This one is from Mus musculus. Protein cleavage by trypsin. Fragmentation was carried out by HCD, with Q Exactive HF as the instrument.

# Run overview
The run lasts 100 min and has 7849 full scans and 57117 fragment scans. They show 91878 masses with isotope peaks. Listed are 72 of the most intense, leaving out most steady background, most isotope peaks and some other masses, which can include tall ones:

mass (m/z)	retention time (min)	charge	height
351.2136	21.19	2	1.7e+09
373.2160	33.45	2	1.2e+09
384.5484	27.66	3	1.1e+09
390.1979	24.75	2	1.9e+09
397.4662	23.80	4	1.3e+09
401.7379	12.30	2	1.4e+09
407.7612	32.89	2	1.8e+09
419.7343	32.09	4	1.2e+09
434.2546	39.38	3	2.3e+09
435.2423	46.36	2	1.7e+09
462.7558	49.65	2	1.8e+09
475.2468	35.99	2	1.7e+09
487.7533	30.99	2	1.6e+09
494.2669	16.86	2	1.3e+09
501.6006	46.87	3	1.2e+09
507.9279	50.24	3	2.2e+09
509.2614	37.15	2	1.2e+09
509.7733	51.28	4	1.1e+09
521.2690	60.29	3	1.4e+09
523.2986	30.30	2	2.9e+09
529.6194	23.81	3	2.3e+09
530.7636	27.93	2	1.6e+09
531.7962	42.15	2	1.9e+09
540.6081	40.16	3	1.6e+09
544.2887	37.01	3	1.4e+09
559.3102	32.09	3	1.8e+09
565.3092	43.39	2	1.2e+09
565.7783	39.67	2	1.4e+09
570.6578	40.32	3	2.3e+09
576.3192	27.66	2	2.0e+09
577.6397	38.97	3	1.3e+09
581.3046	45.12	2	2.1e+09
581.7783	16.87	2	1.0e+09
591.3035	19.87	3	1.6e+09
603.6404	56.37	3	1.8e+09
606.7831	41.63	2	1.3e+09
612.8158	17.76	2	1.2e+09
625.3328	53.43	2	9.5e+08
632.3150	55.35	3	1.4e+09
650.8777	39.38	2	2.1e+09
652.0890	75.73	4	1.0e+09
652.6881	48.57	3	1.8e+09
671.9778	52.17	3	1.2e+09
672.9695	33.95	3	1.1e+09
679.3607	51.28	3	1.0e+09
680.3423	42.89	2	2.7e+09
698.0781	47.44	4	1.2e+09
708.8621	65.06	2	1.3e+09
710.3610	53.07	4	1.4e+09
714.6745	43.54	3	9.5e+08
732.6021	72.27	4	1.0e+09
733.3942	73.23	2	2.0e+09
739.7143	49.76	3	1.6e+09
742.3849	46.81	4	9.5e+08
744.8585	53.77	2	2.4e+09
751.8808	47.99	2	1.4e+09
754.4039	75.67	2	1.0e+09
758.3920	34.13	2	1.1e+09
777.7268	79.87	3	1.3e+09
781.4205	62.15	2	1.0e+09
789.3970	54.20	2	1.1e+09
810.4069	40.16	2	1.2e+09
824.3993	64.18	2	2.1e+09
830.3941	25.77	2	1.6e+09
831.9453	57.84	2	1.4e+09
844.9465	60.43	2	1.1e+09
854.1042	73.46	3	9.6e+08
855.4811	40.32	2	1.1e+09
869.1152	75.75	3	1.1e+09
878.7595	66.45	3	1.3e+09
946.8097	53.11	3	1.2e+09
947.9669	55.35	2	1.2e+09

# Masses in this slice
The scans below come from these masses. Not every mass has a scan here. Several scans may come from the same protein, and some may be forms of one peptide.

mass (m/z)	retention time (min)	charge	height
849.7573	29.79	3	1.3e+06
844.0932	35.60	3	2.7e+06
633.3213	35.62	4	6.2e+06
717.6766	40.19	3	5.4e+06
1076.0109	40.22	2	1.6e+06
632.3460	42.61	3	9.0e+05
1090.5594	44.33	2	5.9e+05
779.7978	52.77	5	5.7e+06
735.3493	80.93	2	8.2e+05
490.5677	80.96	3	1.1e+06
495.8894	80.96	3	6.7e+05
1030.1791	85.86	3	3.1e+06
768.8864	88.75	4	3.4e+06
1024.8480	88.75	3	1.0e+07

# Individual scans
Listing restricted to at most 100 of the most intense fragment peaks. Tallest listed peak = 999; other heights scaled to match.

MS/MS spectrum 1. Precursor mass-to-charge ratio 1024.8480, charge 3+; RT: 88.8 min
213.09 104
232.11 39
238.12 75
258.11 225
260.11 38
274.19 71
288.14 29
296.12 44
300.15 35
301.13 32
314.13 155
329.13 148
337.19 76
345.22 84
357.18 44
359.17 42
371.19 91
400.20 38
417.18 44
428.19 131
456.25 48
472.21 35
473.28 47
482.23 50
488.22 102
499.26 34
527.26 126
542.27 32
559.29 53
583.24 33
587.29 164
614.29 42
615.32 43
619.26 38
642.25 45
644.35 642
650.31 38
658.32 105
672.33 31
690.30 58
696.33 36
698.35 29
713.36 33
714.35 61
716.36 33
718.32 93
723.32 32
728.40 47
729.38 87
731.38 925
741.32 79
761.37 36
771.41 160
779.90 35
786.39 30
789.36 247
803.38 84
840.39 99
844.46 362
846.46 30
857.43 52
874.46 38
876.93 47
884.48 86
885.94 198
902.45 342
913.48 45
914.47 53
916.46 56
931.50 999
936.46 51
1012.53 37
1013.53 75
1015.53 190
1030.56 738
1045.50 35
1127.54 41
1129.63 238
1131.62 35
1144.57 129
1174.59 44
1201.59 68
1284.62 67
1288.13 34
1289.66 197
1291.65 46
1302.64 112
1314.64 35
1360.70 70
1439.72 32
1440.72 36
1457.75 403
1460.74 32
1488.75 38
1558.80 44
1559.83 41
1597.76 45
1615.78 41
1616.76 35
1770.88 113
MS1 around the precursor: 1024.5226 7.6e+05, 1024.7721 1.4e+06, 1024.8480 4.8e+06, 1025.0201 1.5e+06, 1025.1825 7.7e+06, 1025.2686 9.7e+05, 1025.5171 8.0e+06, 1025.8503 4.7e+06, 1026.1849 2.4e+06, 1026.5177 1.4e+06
Candidate: MGVEAVMALLEGTPDTPAC(cam)VVSLSGNQAVR
Confidence: 0.99
Protein: ATP-dependent 6-phosphofructokinase, muscle type (Pfkm, P47857)
Peak annotations:
213.09  int. PD
232.11  int. C(cam)V-CO
260.11  int. C(cam)V
274.19  y2
288.14  b3
296.12  int. TPD-H2O
300.15  int. VEA
314.13  int. TPD
329.13  int. PAC(cam)
345.22  y3
357.18  int. GVEA
359.17  int. C(cam)VV
417.18  b4
428.19  int. PAC(cam)V
473.28  y4
488.22  b5
527.26  int. PAC(cam)VV
559.29  a6
587.29  b6
644.35  y6
714.35  y7-NH3
718.32  b7
729.38  y14^2
731.38  y7
761.37  a8
779.90  y15^2
789.36  b8
844.46  y8
874.46  a9
876.93  y17-H2O^2
885.94  y17^2
902.45  b9
913.48  y9-H2O
914.47  y9-NH3
931.50  y9
936.46  y18^2
1013.53  y10-NH3
1015.53  b10
1030.56  y10
1129.63  y11
1144.57  b11
1201.59  b12
1284.62  b13-H2O
1289.66  y12
1302.64  b13
1360.70  y13
1440.72  y14-NH3
1457.75  y14
1558.80  y15
1597.76  b16-H2O
1615.78  b16
1770.88  y17

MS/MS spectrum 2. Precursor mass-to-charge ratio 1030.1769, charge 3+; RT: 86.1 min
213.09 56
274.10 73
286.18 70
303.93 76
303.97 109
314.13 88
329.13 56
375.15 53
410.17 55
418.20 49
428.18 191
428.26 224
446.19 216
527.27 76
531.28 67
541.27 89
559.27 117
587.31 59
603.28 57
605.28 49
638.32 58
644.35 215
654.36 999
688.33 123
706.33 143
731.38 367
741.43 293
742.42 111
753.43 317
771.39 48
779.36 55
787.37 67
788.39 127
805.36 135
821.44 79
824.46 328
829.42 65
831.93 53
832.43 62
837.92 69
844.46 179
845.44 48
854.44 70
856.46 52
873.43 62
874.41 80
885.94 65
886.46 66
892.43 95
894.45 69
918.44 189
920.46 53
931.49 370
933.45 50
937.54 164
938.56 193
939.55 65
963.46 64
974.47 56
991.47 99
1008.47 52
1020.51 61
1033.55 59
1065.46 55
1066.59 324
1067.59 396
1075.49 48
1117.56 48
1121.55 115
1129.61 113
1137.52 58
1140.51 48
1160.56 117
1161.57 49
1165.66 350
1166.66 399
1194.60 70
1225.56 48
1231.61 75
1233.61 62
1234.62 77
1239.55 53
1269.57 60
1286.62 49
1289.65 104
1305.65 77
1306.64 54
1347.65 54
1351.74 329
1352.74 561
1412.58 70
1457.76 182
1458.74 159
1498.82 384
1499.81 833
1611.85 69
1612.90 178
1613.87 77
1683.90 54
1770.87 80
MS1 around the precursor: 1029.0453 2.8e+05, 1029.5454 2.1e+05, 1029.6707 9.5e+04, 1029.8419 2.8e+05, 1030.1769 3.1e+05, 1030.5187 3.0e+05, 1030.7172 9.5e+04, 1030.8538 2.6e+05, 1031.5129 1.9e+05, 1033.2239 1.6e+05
Relative to scan 1, the neutral mass is about 15.99 Da heavier. Recurring here: that scan's y7, y8, y9, y11, y12, y14, y17 and y17^2. Moved by the same mass: scan 1's b8 to 805.36, b9 to 918.44, b11 to 1160.56.
Candidate: MGVEAVM(ox)ALLEGTPDTPAC(cam)VVSLSGNQAVR
Confidence: 0.65
Lower-ranked matches: M(ox)GVEAVMALLEGTPDTPAC(cam)VVSLSGNQAVR, probability 0.25
Same sequence; the site is what is uncertain.
Protein: ATP-dependent 6-phosphofructokinase, muscle type (Pfkm, P47857)
Peak annotations, assuming the first:
587.31  y5
644.35  y6
731.38  y7
771.39  y15-NH3^2
805.36  b8
844.46  y8
854.44  b9-CH4SO
885.94  y17^2
918.44  b9
931.49  y9
1020.51  y20-H2O^2
1129.61  y11
1160.56  b11
1289.65  y12
1457.76  y14
1770.87  y17

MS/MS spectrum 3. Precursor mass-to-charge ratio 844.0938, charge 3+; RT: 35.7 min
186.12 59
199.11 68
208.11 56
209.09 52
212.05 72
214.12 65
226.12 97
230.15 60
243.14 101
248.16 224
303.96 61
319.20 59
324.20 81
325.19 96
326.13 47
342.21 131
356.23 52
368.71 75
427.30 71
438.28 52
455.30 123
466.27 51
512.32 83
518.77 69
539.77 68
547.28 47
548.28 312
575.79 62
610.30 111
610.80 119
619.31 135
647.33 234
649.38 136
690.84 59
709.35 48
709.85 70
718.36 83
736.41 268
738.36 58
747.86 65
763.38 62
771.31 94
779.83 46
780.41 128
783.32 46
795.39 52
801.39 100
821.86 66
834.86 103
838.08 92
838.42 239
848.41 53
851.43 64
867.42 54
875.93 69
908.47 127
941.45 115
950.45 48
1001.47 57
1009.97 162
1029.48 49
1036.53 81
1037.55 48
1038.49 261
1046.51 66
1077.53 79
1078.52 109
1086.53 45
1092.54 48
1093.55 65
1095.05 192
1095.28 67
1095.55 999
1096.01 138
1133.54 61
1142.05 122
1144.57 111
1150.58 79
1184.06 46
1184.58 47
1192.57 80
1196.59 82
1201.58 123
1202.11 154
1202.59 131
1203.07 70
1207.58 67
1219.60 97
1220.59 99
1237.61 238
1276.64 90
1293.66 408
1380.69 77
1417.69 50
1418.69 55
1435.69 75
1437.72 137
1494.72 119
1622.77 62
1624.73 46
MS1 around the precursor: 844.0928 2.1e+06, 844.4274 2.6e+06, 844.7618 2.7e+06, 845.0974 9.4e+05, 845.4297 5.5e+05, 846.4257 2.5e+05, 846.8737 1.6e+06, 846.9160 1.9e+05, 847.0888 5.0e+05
Candidate: KNVLGHMQQGGSPTPFDRNFATK
Confidence: 0.99
Protein: ATP-dependent 6-phosphofructokinase, muscle type (Pfkm, P47857)
Peak annotations:
186.12  int. NV-CO
199.11  int. PT
214.12  int. NV
226.12  b2-NH3
230.15  y2-H2O
243.14  b2
248.16  y2
319.20  y3
324.20  b3-H2O
325.19  b6^2
326.13  int. GHM
342.21  b3
368.71  y6^2
427.30  a4
438.28  b4-NH3
455.30  b4
466.27  y4
512.32  b5
518.77  b9^2
539.77  y9-NH3^2
547.28  b10^2
548.28  y9^2
575.79  b11^2
610.30  b12-H2O^2
610.80  b12-NH3^2
619.31  b12^2
647.33  y11^2
649.38  b6
690.84  y12^2
709.35  b14-H2O^2
709.85  b14-NH3^2
718.36  b14^2
736.41  y6
747.86  y14^2
763.38  b7-NH3
780.41  b7
801.39  y22^3
838.08  precursor-H2O^3
838.42  precursor-NH3^3
851.43  y7
867.42  y16-NH3^2
875.93  y16^2
908.47  b8
941.45  y17^2
1001.47  y18-NH3^2
1009.97  y18^2
1029.48  y19-H2O^2
1036.53  b9
1038.49  y19^2
1077.53  y9-H2O
1078.52  y9-NH3
1086.53  y20-NH3^2
1093.55  b10
1095.05  y20^2
1095.55  y9
1133.54  b11-NH3
1142.05  b21^2
1144.57  y21^2
1150.58  b11
1184.06  b22-NH3^2
1192.57  b22^2
1196.59  y10
1201.58  y22^2
1219.60  b12-H2O
1220.59  b12-NH3
1237.61  b12
1276.64  y11-NH3
1293.66  y11
1380.69  y12
1417.69  b14-H2O
1418.69  b14-NH3
1435.69  b14
1437.72  y13
1494.72  y14
1622.77  y15

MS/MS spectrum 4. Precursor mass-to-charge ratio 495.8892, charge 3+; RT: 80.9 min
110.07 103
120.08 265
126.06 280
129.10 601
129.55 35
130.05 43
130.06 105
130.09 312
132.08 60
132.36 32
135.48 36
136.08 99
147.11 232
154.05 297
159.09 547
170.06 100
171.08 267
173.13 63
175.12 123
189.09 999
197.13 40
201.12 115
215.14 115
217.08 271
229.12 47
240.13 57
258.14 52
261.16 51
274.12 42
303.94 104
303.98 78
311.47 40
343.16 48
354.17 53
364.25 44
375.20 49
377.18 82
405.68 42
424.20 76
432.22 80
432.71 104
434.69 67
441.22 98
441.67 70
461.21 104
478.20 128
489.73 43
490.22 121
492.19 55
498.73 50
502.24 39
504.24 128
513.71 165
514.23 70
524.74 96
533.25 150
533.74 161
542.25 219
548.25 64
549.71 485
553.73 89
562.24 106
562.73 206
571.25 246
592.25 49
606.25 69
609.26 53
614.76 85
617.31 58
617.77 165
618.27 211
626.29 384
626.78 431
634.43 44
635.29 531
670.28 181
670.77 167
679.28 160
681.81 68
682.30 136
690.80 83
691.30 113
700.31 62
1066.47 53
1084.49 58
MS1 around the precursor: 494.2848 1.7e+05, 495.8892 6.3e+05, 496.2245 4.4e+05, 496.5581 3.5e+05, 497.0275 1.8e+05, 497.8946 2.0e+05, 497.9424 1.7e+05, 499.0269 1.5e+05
Candidate: SEWSDLLNDLQK, carrying a calcium ion in place of two protons (+37.947 Da) at an undetermined site
Confidence: 0.40
Protein: ATP-dependent 6-phosphofructokinase, muscle type (Pfkm, P47857), if the peptide is right
Peak annotations:
129.10  y1-H2O
130.09  y1-NH3
147.11  y1
159.09  imm. W
189.09  a2
201.12  int. DL-CO
217.08  b2
229.12  int. DL
258.14  y2-NH3
274.12  int. WS
432.22  y7-H2O^2
432.71  y7-NH3^2
441.22  y7^2
489.73  y8-H2O^2
490.22  y8-NH3^2
498.73  y8^2
533.25  y9-H2O^2
533.74  y9-NH3^2
542.25  y9^2
626.29  y10-H2O^2
626.78  y10-NH3^2
635.29  y10^2
691.30  y11-NH3^2
1066.47  y9-NH3

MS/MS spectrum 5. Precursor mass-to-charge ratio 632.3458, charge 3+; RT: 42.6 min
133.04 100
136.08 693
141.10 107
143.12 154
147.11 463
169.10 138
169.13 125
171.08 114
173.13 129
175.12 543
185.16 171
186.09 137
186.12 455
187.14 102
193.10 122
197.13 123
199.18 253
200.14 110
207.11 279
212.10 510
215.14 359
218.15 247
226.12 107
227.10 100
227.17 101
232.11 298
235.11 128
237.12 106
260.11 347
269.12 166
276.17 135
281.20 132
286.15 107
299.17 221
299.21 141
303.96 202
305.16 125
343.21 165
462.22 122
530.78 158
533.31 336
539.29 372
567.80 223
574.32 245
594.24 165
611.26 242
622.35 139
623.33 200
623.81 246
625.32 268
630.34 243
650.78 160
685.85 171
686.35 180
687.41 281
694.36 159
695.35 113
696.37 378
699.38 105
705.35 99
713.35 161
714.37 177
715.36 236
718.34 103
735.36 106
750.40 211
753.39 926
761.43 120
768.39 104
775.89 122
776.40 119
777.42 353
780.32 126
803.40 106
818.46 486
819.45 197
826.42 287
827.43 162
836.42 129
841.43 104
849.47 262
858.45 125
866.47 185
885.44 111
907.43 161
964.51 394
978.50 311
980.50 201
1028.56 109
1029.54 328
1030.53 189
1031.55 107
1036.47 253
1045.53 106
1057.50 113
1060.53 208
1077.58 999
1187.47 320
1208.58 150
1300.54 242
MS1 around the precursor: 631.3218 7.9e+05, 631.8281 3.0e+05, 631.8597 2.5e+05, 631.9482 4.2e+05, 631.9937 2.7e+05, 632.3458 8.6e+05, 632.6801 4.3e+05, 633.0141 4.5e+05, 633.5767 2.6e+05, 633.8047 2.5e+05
Candidate: FKGQILMPNIGYGSNKK
Confidence: 0.99
Protein: Large ribosomal subunit protein eL32 (Rpl32, P62911)
Peak annotations:
136.08  imm. Y
147.11  y1
276.17  b2
299.17  int. GQI
530.78  y10-NH3^2
533.31  y5
539.29  y10^2
574.32  b5
687.41  b6
696.37  y6
753.39  y7
818.46  b7
866.47  y8
980.50  y9
1029.54  b9
1060.53  y10-NH3
1077.58  y10

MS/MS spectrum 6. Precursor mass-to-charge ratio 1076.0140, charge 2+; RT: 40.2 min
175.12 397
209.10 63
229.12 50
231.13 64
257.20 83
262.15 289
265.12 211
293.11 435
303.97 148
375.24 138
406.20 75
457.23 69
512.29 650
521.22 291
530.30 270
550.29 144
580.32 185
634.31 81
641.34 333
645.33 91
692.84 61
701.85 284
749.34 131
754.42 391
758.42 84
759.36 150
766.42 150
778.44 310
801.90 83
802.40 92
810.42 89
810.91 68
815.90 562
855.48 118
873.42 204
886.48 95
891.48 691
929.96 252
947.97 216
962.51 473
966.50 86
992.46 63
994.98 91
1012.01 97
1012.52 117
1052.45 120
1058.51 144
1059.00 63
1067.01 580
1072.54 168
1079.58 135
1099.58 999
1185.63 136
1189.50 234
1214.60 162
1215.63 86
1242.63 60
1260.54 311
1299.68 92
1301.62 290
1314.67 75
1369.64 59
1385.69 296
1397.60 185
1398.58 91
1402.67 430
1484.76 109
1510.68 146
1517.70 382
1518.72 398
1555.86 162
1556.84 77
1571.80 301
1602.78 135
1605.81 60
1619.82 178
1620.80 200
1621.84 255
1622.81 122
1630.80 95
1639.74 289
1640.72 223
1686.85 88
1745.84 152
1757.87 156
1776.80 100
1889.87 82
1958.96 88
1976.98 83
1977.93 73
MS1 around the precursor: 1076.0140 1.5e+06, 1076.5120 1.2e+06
Candidate: YEIDLDTSDHAHLEHISR
Confidence: 0.99
Protein: ATP-dependent 6-phosphofructokinase, muscle type (Pfkm, P47857)
Peak annotations:
175.12  y1
209.10  int. HA
229.12  int. ID
262.15  y2
265.12  a2
293.11  b2
375.24  y3
406.20  b3
457.23  int. IDLD
512.29  y4
521.22  b4
550.29  y9^2
634.31  b5
641.34  y5
692.84  y12-H2O^2
701.85  y12^2
749.34  b6
754.42  y6
759.36  y13^2
815.90  y14^2
873.42  y15^2
891.48  y7
929.96  y16^2
962.51  y8
1052.45  b9
1067.01  precursor-H2O^2
1099.58  y9
1189.50  b10
1214.60  y10
1260.54  b11
1301.62  y11
1397.60  b12
1402.67  y12
1510.68  b13
1517.70  y13
1518.72  y13+i
1630.80  y14
1639.74  b14
1745.84  y15
1776.80  b15
1889.87  b16
Looks chimeric with: KKHADSVAELGEQIDNLQR (2+, m/z 1076.06): b2 257.20, y4 530.30, b5 580.32, y5 645.33, y6 758.42, b7 766.42, y7 886.48, b9 966.50, y9 1072.54, b10 1079.58, y10 1185.63, y11 1314.67, y14 1571.80, y16 1757.87

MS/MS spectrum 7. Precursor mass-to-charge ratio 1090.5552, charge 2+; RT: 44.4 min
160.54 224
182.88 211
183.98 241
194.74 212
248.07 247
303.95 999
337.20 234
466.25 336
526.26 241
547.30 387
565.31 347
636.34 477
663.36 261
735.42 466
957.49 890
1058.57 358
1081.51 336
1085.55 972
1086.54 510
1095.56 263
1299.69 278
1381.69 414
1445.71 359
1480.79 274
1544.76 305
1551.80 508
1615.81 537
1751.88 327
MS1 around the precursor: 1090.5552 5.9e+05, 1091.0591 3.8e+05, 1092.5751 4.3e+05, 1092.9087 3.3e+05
Candidate: GGLHTVAVM(ox)NVGAPAAGMNAAVR
Confidence: 0.90
Protein: ATP-dependent 6-phosphofructokinase, muscle type (Pfkm, P47857)
Peak annotations:
466.25  b5
547.30  b6-H2O
565.31  b6
636.34  b7
735.42  b8
957.49  y10
1085.55  y12
1095.56  b11
1381.69  y15-CH4SO
1445.71  y15
1544.76  y16
1551.80  y17-CH4SO
1615.81  y17

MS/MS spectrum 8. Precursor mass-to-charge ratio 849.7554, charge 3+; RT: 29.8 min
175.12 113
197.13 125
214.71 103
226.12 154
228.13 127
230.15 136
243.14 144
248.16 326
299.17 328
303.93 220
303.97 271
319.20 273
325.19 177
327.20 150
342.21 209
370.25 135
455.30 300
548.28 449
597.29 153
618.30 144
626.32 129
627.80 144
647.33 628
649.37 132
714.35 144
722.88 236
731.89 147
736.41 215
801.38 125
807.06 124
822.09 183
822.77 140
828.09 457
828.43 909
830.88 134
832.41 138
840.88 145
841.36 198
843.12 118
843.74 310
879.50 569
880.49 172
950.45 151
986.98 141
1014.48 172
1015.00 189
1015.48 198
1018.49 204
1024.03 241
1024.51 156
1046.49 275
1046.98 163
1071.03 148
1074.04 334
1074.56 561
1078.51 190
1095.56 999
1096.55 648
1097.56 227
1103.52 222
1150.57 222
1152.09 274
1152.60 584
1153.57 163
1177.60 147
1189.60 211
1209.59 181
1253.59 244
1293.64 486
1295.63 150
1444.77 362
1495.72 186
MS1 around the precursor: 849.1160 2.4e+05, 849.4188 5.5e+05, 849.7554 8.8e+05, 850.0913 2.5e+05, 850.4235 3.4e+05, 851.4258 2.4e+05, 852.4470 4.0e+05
Candidate: KNVLGHM(ox)QQGGSPTPFDRNFATK selected as M+1
Confidence: 0.30
Lower-ranked matches: KNVLGHM(ox)Q(deam)QGGSPTPFDRNFATK, probability 0.25; KNVLGHM(ox)QQ(deam)GGSPTPFDRNFATK, probability 0.20
Protein: ATP-dependent 6-phosphofructokinase, muscle type (Pfkm, P47857), if the peptide is right
Peak annotations, assuming the first:
226.12  b2-NH3
230.15  y2-H2O
243.14  b2
248.16  y2
319.20  y3
325.19  b6^2
327.20  int. NVL
342.21  b3
455.30  b4
548.28  y9^2
618.30  b12-H2O^2
647.33  y11^2
649.37  b6
736.41  y6
828.09  precursor-CH4SO^3
828.43  precursor-CH4SO^3+i
843.74  precursor-NH3^3
1014.48  y19-CH4SO^2
1046.49  y19^2
1078.51  y9-NH3
1095.56  y9
1189.60  b12-CH4SO
1209.59  y22^2
1253.59  b12
1293.64  y11

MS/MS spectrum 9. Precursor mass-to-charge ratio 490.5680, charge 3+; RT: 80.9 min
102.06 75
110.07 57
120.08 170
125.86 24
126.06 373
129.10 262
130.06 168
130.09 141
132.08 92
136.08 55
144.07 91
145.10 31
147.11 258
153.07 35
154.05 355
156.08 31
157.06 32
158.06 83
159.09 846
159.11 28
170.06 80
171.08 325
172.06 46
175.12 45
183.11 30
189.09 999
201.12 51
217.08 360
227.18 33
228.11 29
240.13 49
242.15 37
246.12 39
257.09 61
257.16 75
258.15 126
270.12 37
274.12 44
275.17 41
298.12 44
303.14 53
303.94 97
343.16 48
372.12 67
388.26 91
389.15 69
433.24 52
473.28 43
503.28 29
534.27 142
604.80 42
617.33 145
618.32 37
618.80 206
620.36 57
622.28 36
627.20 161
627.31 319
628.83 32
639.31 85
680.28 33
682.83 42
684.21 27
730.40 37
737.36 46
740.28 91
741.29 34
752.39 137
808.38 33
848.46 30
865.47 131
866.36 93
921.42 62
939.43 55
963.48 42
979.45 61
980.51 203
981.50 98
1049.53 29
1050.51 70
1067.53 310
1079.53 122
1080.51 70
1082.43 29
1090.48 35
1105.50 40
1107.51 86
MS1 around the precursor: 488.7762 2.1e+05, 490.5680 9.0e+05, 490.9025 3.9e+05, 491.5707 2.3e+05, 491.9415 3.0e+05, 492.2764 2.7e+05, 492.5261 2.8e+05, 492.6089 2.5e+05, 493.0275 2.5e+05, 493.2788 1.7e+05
Candidate: SEWSDLLNDLQK + a sodium ion in place of a proton (+21.982 Da) (site open)
Confidence: 0.90
Protein: ATP-dependent 6-phosphofructokinase, muscle type (Pfkm, P47857)
Peak annotations:
102.06  imm. E
129.10  y1-H2O
130.09  y1-NH3
147.11  y1
159.09  imm. W
189.09  a2
217.08  b2
227.18  int. LL
242.15  int. LQ
246.12  int. WS-CO
257.16  y2-H2O
258.15  y2-NH3
274.12  int. WS
275.17  y2
343.16  int. LND
388.26  y3
503.28  y4
534.27  y9^2
617.33  y5
618.80  y10-NH3^2
627.20  b5
627.31  y10^2
682.83  y11-H2O^2
730.40  y6
740.28  b6
963.48  y8-NH3
980.51  y8
1049.53  y9-H2O
1050.51  y9-NH3
1067.53  y9
1082.43  b9

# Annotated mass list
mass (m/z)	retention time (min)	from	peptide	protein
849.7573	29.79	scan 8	KNVLGHM(ox)QQGGSPTPFDRNFATK selected as M+1 (only a guess)	Pfkm, if the peptide is right
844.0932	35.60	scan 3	KNVLGHMQQGGSPTPFDRNFATK	Pfkm
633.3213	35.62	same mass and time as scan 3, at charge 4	KNVLGHMQQGGSPTPFDRNFATK	Pfkm
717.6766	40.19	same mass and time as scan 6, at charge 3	YEIDLDTSDHAHLEHISR	Pfkm
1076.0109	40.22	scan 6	YEIDLDTSDHAHLEHISR	Pfkm
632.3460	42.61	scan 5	FKGQILMPNIGYGSNKK	Rpl32
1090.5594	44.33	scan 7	GGLHTVAVM(ox)NVGAPAAGMNAAVR	Pfkm
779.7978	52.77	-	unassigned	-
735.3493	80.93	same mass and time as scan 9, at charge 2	SEWSDLLNDLQK, carrying a sodium ion in place of a proton (+21.982 Da) at an undetermined site	Pfkm
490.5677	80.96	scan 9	SEWSDLLNDLQK and a sodium ion in place of a proton (+21.982 Da), position not fixed by the fragments	Pfkm
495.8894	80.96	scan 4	SEWSDLLNDLQK, carrying a calcium ion in place of two protons (+37.947 Da) at an undetermined site (only a guess)	Pfkm, if the peptide is right
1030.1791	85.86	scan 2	MGVEAVM(ox)ALLEGTPDTPAC(cam)VVSLSGNQAVR (site uncertain)	Pfkm
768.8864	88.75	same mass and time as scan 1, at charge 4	MGVEAVMALLEGTPDTPAC(cam)VVSLSGNQAVR	Pfkm
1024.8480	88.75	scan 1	MGVEAVMALLEGTPDTPAC(cam)VVSLSGNQAVR	Pfkm

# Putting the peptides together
- Scans 1, 2, 3, 6, 7 and 9: 5 peptides of ATP-dependent 6-phosphofructokinase, muscle type (Pfkm, P47857). These scans cover residues 130-141, 316-345, 398-420, 656-678 and 755-772 of its 780 residues. Scans 4 and 8 may belong here too.